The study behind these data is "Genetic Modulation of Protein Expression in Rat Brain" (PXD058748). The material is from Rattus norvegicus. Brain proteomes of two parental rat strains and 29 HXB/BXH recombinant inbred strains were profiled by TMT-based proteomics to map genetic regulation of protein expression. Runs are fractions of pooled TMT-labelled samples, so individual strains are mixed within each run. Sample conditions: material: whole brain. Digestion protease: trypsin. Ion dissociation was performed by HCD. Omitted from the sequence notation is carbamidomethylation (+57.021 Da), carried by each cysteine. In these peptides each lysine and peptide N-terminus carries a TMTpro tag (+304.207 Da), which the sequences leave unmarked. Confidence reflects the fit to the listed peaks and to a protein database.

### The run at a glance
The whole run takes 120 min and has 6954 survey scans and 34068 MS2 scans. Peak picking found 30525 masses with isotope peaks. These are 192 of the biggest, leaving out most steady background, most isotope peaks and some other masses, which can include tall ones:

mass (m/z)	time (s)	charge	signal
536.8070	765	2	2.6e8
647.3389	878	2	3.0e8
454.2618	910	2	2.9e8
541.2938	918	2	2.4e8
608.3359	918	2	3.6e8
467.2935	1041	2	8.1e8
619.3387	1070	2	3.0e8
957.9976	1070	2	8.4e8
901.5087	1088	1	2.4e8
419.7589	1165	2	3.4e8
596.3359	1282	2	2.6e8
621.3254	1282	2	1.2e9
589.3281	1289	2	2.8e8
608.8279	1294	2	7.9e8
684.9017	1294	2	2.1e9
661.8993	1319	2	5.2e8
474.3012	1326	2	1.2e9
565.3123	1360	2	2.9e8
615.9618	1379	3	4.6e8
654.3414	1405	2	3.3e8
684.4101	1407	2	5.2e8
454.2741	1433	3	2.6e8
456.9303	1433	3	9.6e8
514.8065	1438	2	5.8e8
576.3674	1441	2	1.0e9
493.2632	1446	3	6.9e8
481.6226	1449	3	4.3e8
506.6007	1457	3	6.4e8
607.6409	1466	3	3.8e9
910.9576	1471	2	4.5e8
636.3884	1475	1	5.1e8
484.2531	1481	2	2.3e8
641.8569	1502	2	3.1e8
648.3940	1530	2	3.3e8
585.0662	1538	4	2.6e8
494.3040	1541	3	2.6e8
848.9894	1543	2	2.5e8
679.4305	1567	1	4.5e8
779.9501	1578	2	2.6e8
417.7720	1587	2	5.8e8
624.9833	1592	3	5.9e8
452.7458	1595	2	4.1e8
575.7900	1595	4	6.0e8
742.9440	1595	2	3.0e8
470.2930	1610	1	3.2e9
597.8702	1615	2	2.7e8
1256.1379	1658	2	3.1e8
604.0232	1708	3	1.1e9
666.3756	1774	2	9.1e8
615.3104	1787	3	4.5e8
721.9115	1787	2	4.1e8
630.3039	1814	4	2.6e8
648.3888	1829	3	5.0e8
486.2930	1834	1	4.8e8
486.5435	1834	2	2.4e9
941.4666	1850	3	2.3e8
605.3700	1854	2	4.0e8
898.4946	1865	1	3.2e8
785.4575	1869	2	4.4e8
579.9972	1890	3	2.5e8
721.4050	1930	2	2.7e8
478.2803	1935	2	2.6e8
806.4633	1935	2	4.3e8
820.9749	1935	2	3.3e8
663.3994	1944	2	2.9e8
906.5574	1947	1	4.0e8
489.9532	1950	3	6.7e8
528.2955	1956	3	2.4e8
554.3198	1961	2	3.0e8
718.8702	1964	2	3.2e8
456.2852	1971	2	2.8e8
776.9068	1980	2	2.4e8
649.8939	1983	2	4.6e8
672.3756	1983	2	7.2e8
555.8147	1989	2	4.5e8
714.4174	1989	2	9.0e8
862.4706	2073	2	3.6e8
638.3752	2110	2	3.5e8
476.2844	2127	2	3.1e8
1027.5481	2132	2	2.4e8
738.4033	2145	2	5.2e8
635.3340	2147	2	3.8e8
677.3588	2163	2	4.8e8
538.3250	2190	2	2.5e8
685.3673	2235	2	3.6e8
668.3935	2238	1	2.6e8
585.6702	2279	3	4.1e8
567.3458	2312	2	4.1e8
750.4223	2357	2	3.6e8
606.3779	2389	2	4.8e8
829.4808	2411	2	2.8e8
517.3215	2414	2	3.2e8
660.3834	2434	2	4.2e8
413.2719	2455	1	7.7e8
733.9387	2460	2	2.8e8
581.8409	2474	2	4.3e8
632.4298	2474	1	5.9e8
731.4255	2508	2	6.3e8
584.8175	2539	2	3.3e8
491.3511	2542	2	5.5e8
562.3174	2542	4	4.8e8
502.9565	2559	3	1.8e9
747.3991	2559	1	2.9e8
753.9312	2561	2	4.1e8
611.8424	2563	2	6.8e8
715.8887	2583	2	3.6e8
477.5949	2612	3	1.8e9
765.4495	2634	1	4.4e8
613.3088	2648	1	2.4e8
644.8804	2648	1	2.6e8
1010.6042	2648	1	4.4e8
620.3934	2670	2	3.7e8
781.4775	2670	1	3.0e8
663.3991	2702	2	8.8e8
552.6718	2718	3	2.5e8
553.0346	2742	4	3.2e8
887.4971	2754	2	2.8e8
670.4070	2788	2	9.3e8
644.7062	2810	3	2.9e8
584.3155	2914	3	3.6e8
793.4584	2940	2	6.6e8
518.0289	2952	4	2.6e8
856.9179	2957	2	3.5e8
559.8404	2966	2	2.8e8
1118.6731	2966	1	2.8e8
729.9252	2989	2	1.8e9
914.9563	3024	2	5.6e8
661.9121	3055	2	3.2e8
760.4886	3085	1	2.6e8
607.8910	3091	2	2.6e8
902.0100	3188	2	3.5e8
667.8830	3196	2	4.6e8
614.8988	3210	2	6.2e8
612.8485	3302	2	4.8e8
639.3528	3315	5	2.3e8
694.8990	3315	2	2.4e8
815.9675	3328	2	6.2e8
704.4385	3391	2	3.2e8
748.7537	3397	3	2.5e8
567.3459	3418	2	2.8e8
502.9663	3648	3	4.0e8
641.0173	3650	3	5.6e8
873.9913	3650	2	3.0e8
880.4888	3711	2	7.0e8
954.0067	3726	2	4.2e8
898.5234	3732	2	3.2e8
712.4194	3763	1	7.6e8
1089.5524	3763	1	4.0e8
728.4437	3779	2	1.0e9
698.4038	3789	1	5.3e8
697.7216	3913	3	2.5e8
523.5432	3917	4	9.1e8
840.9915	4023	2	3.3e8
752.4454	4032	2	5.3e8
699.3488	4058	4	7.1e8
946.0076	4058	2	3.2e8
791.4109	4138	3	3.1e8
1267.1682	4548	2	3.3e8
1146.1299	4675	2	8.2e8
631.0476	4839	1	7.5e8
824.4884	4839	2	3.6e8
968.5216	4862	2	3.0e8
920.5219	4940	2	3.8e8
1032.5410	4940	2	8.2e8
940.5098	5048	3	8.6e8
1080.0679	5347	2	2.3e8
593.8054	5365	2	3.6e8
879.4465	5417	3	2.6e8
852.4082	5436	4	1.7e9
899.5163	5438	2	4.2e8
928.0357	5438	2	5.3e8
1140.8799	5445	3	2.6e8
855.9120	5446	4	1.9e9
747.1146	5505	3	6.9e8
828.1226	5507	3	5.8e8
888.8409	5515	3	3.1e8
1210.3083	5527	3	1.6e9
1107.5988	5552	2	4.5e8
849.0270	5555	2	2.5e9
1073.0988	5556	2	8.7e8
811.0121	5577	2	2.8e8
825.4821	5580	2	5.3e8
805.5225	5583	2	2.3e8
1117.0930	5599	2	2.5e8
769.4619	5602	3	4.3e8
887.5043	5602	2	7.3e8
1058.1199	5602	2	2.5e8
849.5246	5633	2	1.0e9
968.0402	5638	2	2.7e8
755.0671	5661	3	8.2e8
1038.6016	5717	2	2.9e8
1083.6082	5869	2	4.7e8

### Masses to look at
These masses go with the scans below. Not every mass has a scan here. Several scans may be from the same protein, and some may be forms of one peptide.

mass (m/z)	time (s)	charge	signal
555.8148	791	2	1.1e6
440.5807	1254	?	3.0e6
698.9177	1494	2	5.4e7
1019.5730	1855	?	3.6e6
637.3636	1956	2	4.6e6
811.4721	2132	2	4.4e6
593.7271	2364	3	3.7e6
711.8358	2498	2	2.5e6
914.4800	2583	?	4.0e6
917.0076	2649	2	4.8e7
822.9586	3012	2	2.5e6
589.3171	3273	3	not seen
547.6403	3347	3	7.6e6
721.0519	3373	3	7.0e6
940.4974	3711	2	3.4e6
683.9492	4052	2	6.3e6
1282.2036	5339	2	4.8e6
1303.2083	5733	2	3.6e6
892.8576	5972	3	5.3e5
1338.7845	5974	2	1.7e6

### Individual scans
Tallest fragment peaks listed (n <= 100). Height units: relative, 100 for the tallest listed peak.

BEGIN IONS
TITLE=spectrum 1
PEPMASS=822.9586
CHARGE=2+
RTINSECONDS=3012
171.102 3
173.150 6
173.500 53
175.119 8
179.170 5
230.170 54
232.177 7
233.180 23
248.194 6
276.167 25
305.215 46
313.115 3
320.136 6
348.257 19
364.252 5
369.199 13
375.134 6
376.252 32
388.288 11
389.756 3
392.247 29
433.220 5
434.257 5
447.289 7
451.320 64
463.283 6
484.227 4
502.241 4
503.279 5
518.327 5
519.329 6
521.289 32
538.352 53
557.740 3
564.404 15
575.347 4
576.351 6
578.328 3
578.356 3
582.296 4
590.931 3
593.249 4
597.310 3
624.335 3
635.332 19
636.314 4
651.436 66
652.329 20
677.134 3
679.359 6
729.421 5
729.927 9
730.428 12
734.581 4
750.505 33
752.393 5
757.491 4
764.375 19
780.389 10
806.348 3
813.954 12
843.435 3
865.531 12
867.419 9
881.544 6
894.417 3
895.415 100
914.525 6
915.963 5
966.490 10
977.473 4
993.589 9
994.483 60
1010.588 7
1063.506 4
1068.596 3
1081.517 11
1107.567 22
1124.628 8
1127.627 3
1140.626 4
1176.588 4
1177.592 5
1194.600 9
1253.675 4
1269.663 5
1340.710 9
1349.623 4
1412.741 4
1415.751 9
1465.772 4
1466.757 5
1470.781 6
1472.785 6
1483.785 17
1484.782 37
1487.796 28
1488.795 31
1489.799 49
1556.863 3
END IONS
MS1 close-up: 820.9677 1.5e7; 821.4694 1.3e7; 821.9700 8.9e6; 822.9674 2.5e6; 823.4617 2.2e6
Proposed sequence: SEMQDVISK
Estimated confidence: very high, 99%
Next best: none
Source protein: Phosphatidylinositol-3,4,5-trisphosphate-dependent Rac exchange factor 2 (Prex2, A0ABK0L6V7)
Peak labels:
ion	m/z
whole tag	305.22
a1	364.25
int(MQD)	375.13
b1	392.25
y1	451.32
b2-H2O	503.28
b2	521.29
y2	538.35
a3	624.34
y3	651.44
b3	652.33
y4	750.51
a4	752.39
b4	780.39
precursor-H2O²⁺	813.95
y5	865.53
a5	867.42
b5	895.42
a6	966.49
y6	993.59
b6	994.48
b7	1107.57
y7	1124.63
b8-H2O	1176.59
b8-H2O 13C	1177.59
b8	1194.60
y8	1253.68

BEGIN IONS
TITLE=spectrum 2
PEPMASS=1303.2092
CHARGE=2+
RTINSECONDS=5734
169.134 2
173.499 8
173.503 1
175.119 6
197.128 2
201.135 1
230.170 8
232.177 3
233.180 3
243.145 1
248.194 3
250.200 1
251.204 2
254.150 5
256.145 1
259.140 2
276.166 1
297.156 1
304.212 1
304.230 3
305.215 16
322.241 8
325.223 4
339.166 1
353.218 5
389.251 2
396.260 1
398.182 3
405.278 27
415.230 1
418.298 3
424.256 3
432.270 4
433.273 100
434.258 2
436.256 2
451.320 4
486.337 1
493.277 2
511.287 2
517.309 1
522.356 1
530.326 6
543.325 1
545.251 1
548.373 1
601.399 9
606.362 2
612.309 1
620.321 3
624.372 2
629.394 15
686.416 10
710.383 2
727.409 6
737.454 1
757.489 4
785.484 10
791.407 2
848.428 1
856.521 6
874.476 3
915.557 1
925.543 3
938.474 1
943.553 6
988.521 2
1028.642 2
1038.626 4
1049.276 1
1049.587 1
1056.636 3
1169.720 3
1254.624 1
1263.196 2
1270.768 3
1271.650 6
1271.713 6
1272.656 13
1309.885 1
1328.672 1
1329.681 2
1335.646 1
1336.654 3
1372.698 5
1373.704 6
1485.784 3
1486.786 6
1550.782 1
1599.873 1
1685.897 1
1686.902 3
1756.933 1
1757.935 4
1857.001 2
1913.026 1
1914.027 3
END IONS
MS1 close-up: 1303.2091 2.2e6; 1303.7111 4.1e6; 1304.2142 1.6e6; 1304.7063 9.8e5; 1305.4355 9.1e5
Proposed sequence: QPVGVASIITPWNFPSAM[+15.9949]ITR
Estimated confidence: very high, 99%
Next best: none
Source protein: Succinate-semialdehyde dehydrogenase, mitochondrial (Aldh5a1, P51650)
Peak labels:
ion	m/z
int(PV-CO)	169.13
y1	175.12
int(PV)	197.13
int(PVG)	254.15
y2-NH3	259.14
y2	276.17
whole tag	305.22
int(PVGV)	353.22
y3	389.25
int(PWN)	398.18
a1	405.28
int(PVGVA)	424.26
b1	433.27
int(PVGVAS)	511.29
b2	530.33
y5-CH4SO	543.33
int(PWNF)	545.25
a3	601.40
b3	629.39
b4	686.42
y7-CH4SO	727.41
a5	757.49
b5	785.48
y7	791.41
b6	856.52
y8-CH4SO	874.48
a7	915.56
b7-H2O	925.54
y8	938.47
b7	943.55
y9-CH4SO	988.52
a8	1028.64
b8-H2O	1038.63
b8	1056.64
b9	1169.72
b10	1270.77
y11-CH4SO	1271.65
y11	1335.65
y12-CH4SO	1372.70
y12-CH4SO 13C	1373.70
y13-CH4SO	1485.78
y15-CH4SO	1685.90
y15-CH4SO 13C	1686.90
y16-CH4SO	1756.93
y18-CH4SO	1913.03

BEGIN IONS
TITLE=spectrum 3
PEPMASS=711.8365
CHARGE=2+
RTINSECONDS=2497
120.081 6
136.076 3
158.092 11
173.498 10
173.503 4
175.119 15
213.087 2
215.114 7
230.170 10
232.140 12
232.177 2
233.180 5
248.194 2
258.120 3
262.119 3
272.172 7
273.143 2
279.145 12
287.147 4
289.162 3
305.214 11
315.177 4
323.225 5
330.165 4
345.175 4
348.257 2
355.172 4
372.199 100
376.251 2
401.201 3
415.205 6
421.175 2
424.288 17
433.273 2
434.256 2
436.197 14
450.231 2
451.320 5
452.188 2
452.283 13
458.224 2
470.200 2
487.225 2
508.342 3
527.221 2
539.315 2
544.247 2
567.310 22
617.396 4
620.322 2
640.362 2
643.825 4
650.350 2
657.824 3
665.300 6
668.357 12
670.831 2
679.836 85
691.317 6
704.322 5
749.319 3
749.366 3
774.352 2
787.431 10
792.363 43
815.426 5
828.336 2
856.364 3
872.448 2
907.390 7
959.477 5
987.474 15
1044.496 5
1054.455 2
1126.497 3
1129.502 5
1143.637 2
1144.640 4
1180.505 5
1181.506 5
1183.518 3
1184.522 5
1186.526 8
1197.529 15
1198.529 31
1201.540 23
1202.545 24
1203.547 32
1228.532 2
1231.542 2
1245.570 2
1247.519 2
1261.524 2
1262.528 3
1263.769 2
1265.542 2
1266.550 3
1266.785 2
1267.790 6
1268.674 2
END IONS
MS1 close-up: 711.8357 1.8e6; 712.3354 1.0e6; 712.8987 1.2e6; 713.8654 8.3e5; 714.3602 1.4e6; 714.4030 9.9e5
Proposed sequence: FDTFGDGM[+15.9949]GR
Estimated confidence: very high, 99%
Next best: none
Source protein: Metabotropic glutamate receptor 3 (Grm3, P31422)
Peak labels:
ion	m/z
imm. F	120.08
y1-NH3	158.09
y1	175.12
y2-NH3	215.11
y2	232.14
whole tag	305.21
y3-CH4SO	315.18
y4-CH4SO	372.20
int(DTFG)	421.18
a1	424.29
y4	436.20
b1	452.28
y5-CH4SO	487.23
a2	539.32
y6-CH4SO	544.25
b2	567.31
a3	640.36
b3-H2O	650.35
b3	668.36
precursor-CH4SO²⁺	679.84
y7-CH4SO	691.32
a4	787.43
y8-CH4SO	792.36
b4	815.43
y8	856.36
b5	872.45
y9-CH4SO	907.39
a6	959.48
b6	987.47
b7	1044.50

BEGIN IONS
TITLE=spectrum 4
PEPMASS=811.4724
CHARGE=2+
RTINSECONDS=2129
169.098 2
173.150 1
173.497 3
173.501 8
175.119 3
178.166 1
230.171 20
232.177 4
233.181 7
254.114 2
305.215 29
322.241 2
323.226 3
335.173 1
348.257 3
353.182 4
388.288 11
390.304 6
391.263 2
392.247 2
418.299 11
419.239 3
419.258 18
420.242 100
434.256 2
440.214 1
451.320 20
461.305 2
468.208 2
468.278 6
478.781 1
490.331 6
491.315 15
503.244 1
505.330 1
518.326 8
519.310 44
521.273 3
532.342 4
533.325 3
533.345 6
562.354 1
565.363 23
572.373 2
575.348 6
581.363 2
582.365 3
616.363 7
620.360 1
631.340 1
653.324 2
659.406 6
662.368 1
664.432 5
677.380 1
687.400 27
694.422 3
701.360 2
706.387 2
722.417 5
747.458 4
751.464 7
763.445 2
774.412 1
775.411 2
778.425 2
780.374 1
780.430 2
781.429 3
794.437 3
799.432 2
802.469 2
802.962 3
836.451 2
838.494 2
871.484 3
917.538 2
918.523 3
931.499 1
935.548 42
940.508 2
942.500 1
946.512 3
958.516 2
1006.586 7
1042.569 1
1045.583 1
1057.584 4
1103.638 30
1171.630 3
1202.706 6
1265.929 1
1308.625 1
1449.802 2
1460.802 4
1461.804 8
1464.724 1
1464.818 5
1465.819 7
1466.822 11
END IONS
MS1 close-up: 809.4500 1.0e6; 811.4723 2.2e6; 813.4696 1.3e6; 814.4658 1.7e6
Proposed sequence: DVPAPSSVNK
Estimated confidence: very high, 99%
Next best: none
Source protein: Vacuolar protein sorting 13 homolog A (Vps13a, A0A8I5ZVN0)
Peak labels:
ion	m/z
int(PA)	169.10
whole tag	305.22
int(PAPS)	353.18
a1	392.25
b1	420.24
int(PAPSS)	440.21
y1	451.32
y6²⁺	468.28
a2	491.32
b2	519.31
y2	565.36
b3	616.36
a4	659.41
y3	664.43
b4	687.40
y4	751.46
precursor-H2O²⁺	802.47
precursor-NH3²⁺	802.96
y5	838.49
b6	871.48
y6-H2O	917.54
y6-NH3	918.52
y6	935.55
b7-H2O	940.51
b7	958.52
y7	1006.59
b8	1057.58
y8	1103.64
b9	1171.63
y9	1202.71

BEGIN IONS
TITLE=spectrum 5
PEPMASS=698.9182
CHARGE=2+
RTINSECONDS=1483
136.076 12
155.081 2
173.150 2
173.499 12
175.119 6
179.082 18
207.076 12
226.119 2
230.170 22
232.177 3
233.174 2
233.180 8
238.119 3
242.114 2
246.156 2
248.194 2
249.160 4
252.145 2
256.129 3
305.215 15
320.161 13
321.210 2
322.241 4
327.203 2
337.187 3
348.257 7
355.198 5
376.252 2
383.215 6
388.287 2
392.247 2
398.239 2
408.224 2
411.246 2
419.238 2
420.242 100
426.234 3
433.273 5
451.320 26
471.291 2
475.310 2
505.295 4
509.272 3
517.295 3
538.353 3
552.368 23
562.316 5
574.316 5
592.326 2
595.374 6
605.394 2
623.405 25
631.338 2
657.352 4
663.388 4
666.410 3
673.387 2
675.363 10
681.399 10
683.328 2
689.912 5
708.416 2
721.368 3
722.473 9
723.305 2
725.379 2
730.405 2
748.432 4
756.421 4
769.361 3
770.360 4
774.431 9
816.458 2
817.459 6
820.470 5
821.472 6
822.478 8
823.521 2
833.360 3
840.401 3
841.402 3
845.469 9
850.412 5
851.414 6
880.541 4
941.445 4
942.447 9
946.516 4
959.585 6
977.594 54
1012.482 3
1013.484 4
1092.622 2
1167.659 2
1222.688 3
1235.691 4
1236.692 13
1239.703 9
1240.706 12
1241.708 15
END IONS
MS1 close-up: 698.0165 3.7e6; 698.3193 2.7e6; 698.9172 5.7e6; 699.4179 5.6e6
Proposed sequence: DPGTVATK
Estimated confidence: very high, 99%
Next best: none
Source protein: RCG55706 (Stam, A0A0G2K9W6)
Peak labels:
ion	m/z
int(PG)	155.08
int(PGT-H2O)	238.12
int(PGT)	256.13
whole tag	305.22
int(PGTV)	355.20
a1	392.25
b1	420.24
int(PGTVA)	426.23
y1	451.32
b2	517.30
y2	552.37
b3	574.32
y3-H2O	605.39
y3	623.41
b4-H2O	657.35
b4	675.36
precursor-H2O²⁺	689.91
y4	722.47
b5-H2O	756.42
b5	774.43
y5	823.52
b6	845.47
y6	880.54
b7	946.52
y7-H2O	959.59
y7	977.59

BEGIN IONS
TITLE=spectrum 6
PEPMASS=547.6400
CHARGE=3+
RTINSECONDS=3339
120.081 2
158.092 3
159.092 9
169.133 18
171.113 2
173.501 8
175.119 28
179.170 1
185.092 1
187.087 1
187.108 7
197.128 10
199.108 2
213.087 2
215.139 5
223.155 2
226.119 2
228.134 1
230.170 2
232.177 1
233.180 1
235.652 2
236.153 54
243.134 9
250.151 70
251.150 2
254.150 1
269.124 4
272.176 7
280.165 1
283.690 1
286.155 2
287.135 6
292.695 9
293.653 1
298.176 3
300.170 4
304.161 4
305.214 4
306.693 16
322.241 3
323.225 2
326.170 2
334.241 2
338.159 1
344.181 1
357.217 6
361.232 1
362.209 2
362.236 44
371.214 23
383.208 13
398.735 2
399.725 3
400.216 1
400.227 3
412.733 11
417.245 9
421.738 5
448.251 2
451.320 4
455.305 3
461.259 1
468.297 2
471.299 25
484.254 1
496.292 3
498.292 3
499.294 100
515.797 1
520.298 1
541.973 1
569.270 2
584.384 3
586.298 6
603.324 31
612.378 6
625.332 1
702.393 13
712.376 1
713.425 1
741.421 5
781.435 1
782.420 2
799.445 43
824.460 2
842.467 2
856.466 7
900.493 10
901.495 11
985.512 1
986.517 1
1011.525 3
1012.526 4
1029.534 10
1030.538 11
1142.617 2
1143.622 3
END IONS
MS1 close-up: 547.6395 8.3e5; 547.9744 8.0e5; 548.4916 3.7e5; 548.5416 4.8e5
Proposed sequence: GHLETPVWIER
Estimated confidence: very high, 99%
Next best: none
Source protein: Glucosidase II alpha subunit (Ganab, D3ZAN3)
Peak labels:
ion	m/z
y1-NH3	158.09
imm. W	159.09
int(PV-CO)	169.13
int(TP-CO)	171.11
y1	175.12
int(PV)	197.13
int(TP)	199.11
int(LE-CO)	215.14
int(HL-CO)	223.16
int(LE)	243.13
b2²⁺	250.15
int(HL)	251.15
int(WI-CO)	272.18
int(TPV-H2O)	280.17
int(VW)	286.16
y2-NH3	287.14
y4-NH3²⁺	293.65
int(TPV)	298.18
int(WI)	300.17
y2	304.16
whole tag	305.21
b3²⁺	306.69
int(LET-H2O)	326.17
a1	334.24
int(LET)	344.18
b4-H2O²⁺	362.21
b1	362.24
b4²⁺	371.21
int(PVW)	383.21
y3-NH3	400.22
y6²⁺	400.23
b5-H2O²⁺	412.73
y3	417.25
b5²⁺	421.74
b6-H2O²⁺	461.26
a2	471.30
int(TPVW)	484.25
int(PVWI)	496.29
b2	499.29
a3	584.38
y4-NH3	586.30
y4	603.32
b3	612.38
int(PVWIE)	625.33
y5	702.39
a4	713.43
b4	741.42
y6-H2O	781.44
y6-NH3	782.42
y6	799.45
b5-H2O	824.46
b5	842.47
y7	900.49
y7 13C	901.50
y8-H2O	1011.53
y8-H2O 13C	1012.53
y8	1029.53
y8 13C	1030.54
y9	1142.62
y9 13C	1143.62

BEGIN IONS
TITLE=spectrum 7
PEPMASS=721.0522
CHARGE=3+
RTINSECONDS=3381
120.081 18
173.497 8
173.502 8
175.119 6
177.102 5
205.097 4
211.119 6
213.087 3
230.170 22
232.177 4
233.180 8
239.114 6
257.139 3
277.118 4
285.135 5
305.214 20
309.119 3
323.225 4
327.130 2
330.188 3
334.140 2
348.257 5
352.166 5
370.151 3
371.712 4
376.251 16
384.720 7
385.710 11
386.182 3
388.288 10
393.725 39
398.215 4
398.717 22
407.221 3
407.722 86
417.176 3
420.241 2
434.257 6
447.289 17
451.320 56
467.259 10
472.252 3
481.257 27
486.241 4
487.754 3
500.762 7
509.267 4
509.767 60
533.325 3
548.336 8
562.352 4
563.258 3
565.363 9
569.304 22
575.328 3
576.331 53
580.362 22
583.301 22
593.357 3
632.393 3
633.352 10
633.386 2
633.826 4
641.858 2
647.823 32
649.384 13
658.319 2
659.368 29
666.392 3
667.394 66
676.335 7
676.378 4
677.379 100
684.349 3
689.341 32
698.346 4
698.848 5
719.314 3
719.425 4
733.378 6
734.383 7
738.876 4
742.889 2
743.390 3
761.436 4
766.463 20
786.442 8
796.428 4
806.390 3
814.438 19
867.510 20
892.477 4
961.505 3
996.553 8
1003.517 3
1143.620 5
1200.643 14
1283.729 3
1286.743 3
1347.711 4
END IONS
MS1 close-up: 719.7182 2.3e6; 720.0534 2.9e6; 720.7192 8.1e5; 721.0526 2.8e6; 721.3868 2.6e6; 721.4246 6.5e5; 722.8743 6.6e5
Proposed sequence: AAETHFGFETVSEK
Estimated confidence: very high, 99%
Next best: none
Source protein: 2-methoxy-6-polyprenyl-1,4-benzoquinol methylase, mitochondrial (Coq5, Q4G064)
Peak labels:
ion	m/z
imm. F	120.08
int(FG-CO)	177.10
int(FG)	205.10
int(TH-CO)	211.12
int(TH)	239.11
int(HF-CO)	257.14
int(FE)	277.12
int(HF)	285.14
whole tag	305.21
int(GFE)	334.14
a1	348.26
int(FGF)	352.17
b1	376.25
int(THF)	386.18
b5-H2O²⁺	398.72
b5²⁺	407.72
y5²⁺	434.26
b2	447.29
y1	451.32
b6-H2O²⁺	472.25
b6²⁺	481.26
b7-H2O²⁺	500.76
b7²⁺	509.77
a3	548.34
y2-H2O	562.35
b3	576.33
y2	580.36
b8²⁺	583.30
b9²⁺	647.82
y3-H2O	649.38
b4-H2O	659.37
y3	667.39
b4	677.38
b10-H2O²⁺	689.34
b10²⁺	698.35
b10²⁺ 13C	698.85
b11-H2O²⁺	738.88
y10²⁺	742.89
y10²⁺ 13C	743.39
y4	766.46
a5	786.44
b5-H2O	796.43
b5	814.44
y5	867.51
b6	961.51
y6	996.55
y7	1143.62
y8	1200.64
y9	1347.71

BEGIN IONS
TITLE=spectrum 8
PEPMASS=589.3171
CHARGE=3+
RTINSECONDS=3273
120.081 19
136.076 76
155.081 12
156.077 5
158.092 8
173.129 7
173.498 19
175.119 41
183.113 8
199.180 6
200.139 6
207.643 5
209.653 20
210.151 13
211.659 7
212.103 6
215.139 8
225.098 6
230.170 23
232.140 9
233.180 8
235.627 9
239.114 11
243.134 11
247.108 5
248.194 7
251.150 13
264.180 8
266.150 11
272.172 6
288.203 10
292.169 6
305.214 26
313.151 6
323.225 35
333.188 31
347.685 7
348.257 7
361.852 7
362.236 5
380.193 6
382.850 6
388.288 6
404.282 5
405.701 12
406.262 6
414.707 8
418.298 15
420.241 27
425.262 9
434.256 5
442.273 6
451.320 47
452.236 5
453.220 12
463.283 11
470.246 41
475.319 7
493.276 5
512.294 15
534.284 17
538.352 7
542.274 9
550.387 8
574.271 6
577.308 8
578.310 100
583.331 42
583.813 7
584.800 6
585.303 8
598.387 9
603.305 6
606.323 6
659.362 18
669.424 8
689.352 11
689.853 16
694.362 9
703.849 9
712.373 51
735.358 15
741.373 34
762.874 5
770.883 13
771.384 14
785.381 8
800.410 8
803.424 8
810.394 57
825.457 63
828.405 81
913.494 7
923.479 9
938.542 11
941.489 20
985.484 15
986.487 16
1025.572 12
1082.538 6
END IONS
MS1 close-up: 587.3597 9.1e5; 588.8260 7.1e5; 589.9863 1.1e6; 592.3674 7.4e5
Proposed sequence: GTDYSILEIHTGR
Estimated confidence: very high, 99%
Next best: none
Source protein: FAT atypical cadherin 1 (Fat1, A0A8I6AQL3)
Peak labels:
ion	m/z
imm. Y	136.08
y1-NH3	158.09
y1	175.12
int(LE-CO)	215.14
y2	232.14
y4²⁺	235.63
int(HT)	239.11
int(LE)	243.13
int(IH)	251.15
y5²⁺	292.17
whole tag	305.21
y3	333.19
y6-H2O²⁺	347.69
b1	362.24
int(EIH)	380.19
y4-H2O	452.24
y4-NH3	453.22
b2	463.28
y4	470.25
int(LEIH)	493.28
b3	578.31
y5	583.33
y6-H2O	694.36
y6	712.37
b4	741.37
a5	800.41
b5-H2O	810.39
y7	825.46
b5	828.41
a6	913.49
b6-H2O	923.48
y8	938.54
b6	941.49
y9	1025.57

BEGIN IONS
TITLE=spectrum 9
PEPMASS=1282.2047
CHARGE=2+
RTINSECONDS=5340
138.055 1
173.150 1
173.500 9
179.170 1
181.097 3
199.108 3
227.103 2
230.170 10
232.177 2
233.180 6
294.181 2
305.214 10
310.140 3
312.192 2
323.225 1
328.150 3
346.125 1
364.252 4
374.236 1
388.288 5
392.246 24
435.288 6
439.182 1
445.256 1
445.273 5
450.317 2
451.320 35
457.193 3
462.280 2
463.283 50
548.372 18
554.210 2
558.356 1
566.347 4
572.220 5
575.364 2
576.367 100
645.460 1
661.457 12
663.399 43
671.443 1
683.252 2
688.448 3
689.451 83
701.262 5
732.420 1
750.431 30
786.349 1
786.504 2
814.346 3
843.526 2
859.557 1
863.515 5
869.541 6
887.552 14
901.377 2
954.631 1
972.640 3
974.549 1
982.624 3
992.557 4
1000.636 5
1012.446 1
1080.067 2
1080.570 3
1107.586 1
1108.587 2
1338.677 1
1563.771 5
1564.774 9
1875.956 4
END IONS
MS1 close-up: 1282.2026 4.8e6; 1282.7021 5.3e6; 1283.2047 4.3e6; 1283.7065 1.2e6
Proposed sequence: SALLPTIPETEDEISPDK
Estimated confidence: very high, 99%
Next best: none
Source protein: Protein cereblon (Crbn, Q56AP7)
Peak labels:
ion	m/z
int(PT-H2O)	181.10
int(PT)	199.11
int(PE)	227.10
int(LPT-H2O)	294.18
whole tag	305.21
int(PET-H2O)	310.14
int(LPT)	312.19
int(PET)	328.15
int(TED)	346.13
a1	364.25
b1	392.25
a2	435.29
b2-H2O	445.27
y1	451.32
int(PETE)	457.19
b2	463.28
a3	548.37
b3-H2O	558.36
y2	566.35
int(PETED)	572.22
b3	576.37
a4	661.46
y3	663.40
b4-H2O	671.44
b4	689.45
int(PETEDE)	701.26
y4-H2O	732.42
y4	750.43
b5	786.50
a6	859.56
y5	863.52
b6-H2O	869.54
b6	887.55
a7	972.64
y6-H2O	974.55
b7-H2O	982.62
y6	992.56
b7	1000.64
y7	1107.59
y11	1563.77
y11 13C	1564.77

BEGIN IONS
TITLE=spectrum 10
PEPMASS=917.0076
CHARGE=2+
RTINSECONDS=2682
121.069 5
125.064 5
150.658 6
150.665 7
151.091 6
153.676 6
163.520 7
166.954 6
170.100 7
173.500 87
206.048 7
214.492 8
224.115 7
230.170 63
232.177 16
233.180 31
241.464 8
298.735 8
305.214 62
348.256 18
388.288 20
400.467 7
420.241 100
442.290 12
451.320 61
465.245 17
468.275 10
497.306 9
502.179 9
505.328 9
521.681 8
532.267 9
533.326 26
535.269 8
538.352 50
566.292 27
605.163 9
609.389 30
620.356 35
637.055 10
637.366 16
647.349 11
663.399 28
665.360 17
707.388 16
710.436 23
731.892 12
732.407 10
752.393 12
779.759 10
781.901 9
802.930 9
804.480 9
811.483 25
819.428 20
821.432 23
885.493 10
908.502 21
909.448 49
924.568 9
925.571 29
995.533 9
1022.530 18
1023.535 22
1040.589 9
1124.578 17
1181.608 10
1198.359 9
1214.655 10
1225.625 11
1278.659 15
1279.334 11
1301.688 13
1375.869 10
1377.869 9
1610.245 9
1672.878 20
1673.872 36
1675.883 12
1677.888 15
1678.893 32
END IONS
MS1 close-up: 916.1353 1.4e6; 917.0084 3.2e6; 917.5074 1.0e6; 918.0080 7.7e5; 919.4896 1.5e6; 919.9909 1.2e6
Proposed sequence: DLSSSDLTTASK
Estimated confidence: very high, 99%
Next best: none
Source protein: Alpha-1-macroglobulin (A1m, Q63041)
Peak labels:
ion	m/z
whole tag	305.21
b1	420.24
y1	451.32
a2	505.33
b2	533.33
y2	538.35
y3	609.39
b3	620.36
b4	707.39
y4	710.44
y5	811.48
precursor-NH3²⁺	908.50
b6	909.45
y6	924.57
b7	1022.53
b7 13C	1023.54

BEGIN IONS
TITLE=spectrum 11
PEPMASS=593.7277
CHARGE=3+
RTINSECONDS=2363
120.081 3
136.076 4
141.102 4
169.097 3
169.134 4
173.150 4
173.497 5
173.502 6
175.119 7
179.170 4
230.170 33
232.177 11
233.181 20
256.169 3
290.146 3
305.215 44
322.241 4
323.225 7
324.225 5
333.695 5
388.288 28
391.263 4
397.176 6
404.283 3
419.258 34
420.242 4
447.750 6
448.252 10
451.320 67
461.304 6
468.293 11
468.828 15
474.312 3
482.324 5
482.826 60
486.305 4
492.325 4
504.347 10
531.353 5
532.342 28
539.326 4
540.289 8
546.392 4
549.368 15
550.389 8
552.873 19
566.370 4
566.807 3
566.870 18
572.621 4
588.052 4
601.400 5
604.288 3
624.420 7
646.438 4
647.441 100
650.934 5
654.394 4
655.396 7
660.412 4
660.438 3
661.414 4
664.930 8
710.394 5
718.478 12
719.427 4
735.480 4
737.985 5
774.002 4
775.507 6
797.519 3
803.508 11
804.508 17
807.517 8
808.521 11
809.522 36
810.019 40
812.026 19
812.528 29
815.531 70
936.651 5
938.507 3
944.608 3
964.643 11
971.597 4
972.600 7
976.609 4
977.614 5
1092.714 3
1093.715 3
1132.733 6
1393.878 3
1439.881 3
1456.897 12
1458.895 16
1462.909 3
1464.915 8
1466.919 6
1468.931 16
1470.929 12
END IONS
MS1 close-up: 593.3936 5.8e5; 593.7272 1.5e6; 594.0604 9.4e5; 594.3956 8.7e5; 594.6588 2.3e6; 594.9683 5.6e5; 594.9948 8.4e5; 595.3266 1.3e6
Proposed sequence: NLKPAPVK
Estimated confidence: very high, 99%
Next best: none
Source protein: Alpha-1-macroglobulin (A1m, Q63041)
Peak labels:
ion	m/z
int(PA-CO)	141.10
int(PA)	169.10
whole tag	305.22
y3²⁺	324.23
a1	391.26
b1	419.26
y1	451.32
b3-NH3²⁺	474.31
b3²⁺	482.83
a2	504.35
b4²⁺	531.35
b2	532.34
int(LK)	546.39
y2	550.39
b5²⁺	566.87
precursor-NH3³⁺	588.05
int(KPA)	601.40
y6²⁺	624.42
y3	647.44
b7²⁺	664.93
y4	718.48
y5	815.53
a3	936.65
b3	964.64
b5	1132.73

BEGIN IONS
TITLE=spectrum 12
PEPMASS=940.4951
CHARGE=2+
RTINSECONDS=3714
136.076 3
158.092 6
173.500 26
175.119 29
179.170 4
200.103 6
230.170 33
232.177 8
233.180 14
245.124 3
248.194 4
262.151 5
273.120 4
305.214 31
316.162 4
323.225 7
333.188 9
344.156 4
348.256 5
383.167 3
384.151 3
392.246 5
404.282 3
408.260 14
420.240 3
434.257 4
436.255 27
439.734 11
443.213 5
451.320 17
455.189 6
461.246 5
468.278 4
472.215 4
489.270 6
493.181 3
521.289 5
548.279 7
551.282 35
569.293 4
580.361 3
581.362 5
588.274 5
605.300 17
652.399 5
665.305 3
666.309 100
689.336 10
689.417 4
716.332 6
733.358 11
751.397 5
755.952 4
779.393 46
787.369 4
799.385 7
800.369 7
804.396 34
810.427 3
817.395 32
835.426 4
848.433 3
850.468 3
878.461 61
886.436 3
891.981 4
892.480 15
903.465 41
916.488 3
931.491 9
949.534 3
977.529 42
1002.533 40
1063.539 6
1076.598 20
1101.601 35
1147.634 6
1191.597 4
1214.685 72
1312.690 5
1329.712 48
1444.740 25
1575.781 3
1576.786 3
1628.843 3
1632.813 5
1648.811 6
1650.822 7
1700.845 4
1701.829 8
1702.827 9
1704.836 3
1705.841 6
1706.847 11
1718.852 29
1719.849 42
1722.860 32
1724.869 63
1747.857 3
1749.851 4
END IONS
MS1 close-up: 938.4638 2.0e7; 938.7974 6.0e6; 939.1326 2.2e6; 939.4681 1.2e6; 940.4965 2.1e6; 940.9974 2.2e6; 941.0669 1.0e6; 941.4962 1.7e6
Proposed sequence: MDDIVVVAQGSQASR
Estimated confidence: very high, 99%
Next best: none
Source protein: BLOC-1-related complex subunit 5 (Borcs5, F7EXS9)
Peak labels:
ion	m/z
y1-NH3	158.09
y1	175.12
int(AQ)	200.10
y2-NH3	245.12
y2	262.15
int(QGS)	273.12
whole tag	305.21
y3-NH3	316.16
y3	333.19
int(AQGS)	344.16
a1	408.26
b1	436.26
int(DDIV)	443.21
y4	461.25
y5	548.28
b2	551.28
y6-NH3	588.27
y6	605.30
b3	666.31
y7-NH3	716.33
y7	733.36
a4	751.40
b4	779.39
y8-NH3	787.37
y8	804.40
a5	850.47
b5	878.46
y9-NH3	886.44
y9	903.47
precursor-H2O²⁺	931.49
a6	949.53
b6	977.53
y10	1002.53
b7	1076.60
y11	1101.60
b8	1147.63
y12	1214.69
y13-NH3	1312.69
y13	1329.71
y14	1444.74

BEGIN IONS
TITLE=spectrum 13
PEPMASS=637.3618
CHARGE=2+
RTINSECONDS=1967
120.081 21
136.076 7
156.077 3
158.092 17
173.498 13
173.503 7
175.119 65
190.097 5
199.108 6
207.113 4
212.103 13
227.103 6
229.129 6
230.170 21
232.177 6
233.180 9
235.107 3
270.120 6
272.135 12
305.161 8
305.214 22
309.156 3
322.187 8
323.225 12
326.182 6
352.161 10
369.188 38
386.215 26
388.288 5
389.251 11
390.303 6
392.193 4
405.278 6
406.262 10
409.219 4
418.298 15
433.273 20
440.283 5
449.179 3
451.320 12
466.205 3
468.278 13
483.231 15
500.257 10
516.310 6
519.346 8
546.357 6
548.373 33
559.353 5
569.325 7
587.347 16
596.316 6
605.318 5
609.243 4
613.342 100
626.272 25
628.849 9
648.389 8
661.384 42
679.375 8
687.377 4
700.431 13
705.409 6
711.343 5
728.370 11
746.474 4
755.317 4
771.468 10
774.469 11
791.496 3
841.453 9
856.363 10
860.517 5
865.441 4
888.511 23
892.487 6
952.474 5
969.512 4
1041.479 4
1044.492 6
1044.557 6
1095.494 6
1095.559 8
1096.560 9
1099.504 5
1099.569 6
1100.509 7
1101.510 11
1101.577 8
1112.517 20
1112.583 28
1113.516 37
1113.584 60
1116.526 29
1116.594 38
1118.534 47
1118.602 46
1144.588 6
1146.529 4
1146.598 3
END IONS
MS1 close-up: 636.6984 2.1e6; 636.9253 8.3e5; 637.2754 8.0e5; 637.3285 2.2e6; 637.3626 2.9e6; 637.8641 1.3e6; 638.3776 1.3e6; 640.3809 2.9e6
Proposed sequence: QLDLNPNR
Estimated confidence: very high, 99%
Next best: none
Source protein: Family with sequence similarity 120 member A (Fam120a, D4AB03)
Peak labels:
ion	m/z
y1-NH3	158.09
y1	175.12
y2-NH3	272.14
whole tag	305.21
y3-NH3	369.19
y3	386.22
a1	405.28
b1	433.27
y4-NH3	483.23
y4	500.26
b2	546.36
y5-NH3	596.32
y5	613.34
precursor-NH3²⁺	628.85
b3	661.38
y6-NH3	711.34
y6	728.37
a4	746.47
b4	774.47
y7	841.45
a5	860.52
b5	888.51

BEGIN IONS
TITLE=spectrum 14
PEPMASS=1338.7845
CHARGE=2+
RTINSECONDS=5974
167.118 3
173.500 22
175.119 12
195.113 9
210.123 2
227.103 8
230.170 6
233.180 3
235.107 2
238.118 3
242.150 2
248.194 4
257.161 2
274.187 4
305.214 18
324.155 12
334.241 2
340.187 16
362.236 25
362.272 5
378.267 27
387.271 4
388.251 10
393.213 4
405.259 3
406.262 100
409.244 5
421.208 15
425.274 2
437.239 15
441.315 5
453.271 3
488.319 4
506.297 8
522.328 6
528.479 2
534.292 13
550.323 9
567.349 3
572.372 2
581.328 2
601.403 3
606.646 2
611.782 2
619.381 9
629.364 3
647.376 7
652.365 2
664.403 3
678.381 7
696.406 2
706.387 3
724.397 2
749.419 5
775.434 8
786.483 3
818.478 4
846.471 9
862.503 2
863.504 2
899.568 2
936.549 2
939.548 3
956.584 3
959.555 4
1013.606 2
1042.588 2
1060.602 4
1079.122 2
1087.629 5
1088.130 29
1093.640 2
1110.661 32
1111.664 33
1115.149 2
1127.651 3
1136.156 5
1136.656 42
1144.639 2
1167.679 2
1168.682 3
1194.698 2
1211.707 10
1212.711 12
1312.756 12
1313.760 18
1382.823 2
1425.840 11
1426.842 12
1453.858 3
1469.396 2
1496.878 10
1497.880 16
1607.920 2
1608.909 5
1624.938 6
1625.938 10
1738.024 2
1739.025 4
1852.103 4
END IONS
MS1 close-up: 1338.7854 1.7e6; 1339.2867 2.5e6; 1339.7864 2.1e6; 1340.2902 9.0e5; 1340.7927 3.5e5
Proposed sequence: TPPPELLQALTTPGGLGQLTLVR
Estimated confidence: very high, 99%
Next best: none
Source protein: Huntingtin (Htt, P51111)
Peak labels:
ion	m/z
y1	175.12
y2-NH3	257.16
y2	274.19
whole tag	305.21
int(PPE)	324.16
int(PEL)	340.19
a1	378.27
y3	387.27
b1	406.26
int(PPPE)	421.21
int(PPEL)	437.24
int(PELL)	453.27
y4	488.32
int(PPPEL)	534.29
int(PPELL)	550.32
a3	572.37
int(PELLQ)	581.33
y5	601.40
int(PPPELL)	647.38
int(PELLQA)	652.37
int(PPELLQ)	678.38
y7	786.48
y8	899.57
b6	939.55
y9	956.58
y10	1013.61
y21-NH3²⁺	1079.12
y21²⁺	1087.63
y11-NH3	1093.64
y11	1110.66
y11 13C	1111.66
y22-NH3²⁺	1127.65
y22²⁺	1136.16
y12	1211.71
y12 13C	1212.71
y13	1312.76
y13 13C	1313.76
y14	1425.84
y14 13C	1426.84
y15	1496.88
y15 13C	1497.88
y16-NH3	1607.92
y16	1624.94
y16 13C	1625.94
y17	1738.02
y17 13C	1739.03

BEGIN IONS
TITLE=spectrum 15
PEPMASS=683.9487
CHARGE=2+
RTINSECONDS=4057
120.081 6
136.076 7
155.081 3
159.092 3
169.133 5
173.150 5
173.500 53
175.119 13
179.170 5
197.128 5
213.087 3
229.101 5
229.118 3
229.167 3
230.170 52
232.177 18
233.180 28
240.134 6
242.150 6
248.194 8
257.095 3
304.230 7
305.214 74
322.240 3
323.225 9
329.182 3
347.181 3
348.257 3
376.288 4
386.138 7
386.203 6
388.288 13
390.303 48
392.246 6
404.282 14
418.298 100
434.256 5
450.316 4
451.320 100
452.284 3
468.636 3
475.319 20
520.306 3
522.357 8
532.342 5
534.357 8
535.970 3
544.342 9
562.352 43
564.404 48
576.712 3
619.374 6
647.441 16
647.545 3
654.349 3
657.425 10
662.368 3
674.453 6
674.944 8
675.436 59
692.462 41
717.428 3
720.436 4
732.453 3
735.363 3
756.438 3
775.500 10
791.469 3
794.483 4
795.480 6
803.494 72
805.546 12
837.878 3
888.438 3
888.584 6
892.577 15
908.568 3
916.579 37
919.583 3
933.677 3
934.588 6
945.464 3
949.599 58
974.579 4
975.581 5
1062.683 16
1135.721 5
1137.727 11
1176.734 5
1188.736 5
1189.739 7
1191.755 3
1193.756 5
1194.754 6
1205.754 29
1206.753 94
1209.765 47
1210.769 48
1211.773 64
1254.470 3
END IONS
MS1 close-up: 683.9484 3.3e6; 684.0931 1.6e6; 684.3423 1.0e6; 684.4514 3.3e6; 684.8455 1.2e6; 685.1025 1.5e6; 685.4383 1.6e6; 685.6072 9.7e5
Proposed sequence: IGSLQLK
Estimated confidence: high, 90%
Next best: none
Source protein: Vacuolar protein sorting 13 homolog A (Vps13a, A0A8I5ZVN0)
Peak labels:
ion	m/z
int(LQ)	242.15
whole tag	305.21
int(SLQ)	329.18
int(GSLQ)	386.20
a1	390.30
b1	418.30
y1	451.32
b2	475.32
a3	534.36
b3-H2O	544.34
b3	562.35
y2	564.40
a4	647.44
b4-H2O	657.43
y3-H2O	674.45
precursor-H2O²⁺	674.94
b4	675.44
y3	692.46
a5	775.50
b5	803.49
y4	805.55
a6	888.58
y5	892.58
b6	916.58
y6	949.60

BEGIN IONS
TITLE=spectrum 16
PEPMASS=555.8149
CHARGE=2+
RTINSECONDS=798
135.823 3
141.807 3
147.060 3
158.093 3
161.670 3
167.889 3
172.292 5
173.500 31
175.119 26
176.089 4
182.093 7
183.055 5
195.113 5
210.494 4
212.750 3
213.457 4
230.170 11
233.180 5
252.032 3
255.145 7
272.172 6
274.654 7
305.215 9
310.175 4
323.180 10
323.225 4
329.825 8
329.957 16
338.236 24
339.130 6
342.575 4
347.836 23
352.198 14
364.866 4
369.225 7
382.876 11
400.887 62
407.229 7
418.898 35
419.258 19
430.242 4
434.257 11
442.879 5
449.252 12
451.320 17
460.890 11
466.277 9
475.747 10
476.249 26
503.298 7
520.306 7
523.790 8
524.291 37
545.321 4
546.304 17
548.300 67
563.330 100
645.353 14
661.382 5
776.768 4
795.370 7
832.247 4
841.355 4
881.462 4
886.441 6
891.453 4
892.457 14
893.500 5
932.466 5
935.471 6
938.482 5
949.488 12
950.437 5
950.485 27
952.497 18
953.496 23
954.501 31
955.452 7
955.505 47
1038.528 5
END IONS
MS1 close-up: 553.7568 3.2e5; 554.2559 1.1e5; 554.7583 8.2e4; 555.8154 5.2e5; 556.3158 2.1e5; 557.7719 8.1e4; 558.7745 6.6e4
Proposed sequence: NEPPPPR
Estimated confidence: very high, 99%
Next best: none
Source protein: SAFB-like transcription modulator (Sltm, A0A0G2K904)
Peak labels:
ion	m/z
y1-NH3	158.09
y1	175.12
y2-NH3	255.15
y2	272.17
whole tag	305.22
y3-NH3	352.20
y3	369.23
b1	419.26
y4-NH3	449.25
y4	466.28
a2	520.31
y5-NH3	546.30
b2	548.30
y5	563.33
b3	645.35

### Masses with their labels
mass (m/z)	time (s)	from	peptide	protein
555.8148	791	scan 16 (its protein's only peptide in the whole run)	NEPPPPR	Sltm (rests on one peptide)
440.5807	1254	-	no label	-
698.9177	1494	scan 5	DPGTVATK	Stam
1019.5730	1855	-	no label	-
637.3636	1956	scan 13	QLDLNPNR	Fam120a
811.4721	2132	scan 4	DVPAPSSVNK	Vps13a
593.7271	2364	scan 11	NLKPAPVK	A1m
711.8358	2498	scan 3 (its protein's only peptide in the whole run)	FDTFGDGM[+15.9949]GR	Grm3 (rests on one peptide)
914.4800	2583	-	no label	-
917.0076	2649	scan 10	DLSSSDLTTASK	A1m
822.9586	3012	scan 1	SEMQDVISK	Prex2
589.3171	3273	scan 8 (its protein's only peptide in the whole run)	GTDYSILEIHTGR	Fat1 (rests on one peptide)
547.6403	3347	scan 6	GHLETPVWIER	Ganab
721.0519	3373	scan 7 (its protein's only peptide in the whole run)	AAETHFGFETVSEK	Coq5 (rests on one peptide)
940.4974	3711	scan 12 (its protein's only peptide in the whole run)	MDDIVVVAQGSQASR	Borcs5 (rests on one peptide)
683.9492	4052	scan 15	IGSLQLK	Vps13a
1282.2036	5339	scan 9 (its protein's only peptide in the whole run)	SALLPTIPETEDEISPDK	Crbn (rests on one peptide)
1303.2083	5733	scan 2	QPVGVASIITPWNFPSAM[+15.9949]ITR	Aldh5a1
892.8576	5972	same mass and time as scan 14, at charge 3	TPPPELLQALTTPGGLGQLTLVR	Htt
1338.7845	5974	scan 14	TPPPELLQALTTPGGLGQLTLVR	Htt

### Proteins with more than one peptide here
- Scans 4 and 15: 2 peptides of Vacuolar protein sorting 13 homolog A (Vps13a, A0A8I5ZVN0). These scans cover residues 62-68 and 1340-1349 of its 3456 residues.
- Scans 10 and 11: 2 peptides of Alpha-1-macroglobulin (A1m, Q63041). These scans cover residues 1245-1256 and 1465-1472 of its 1500 residues.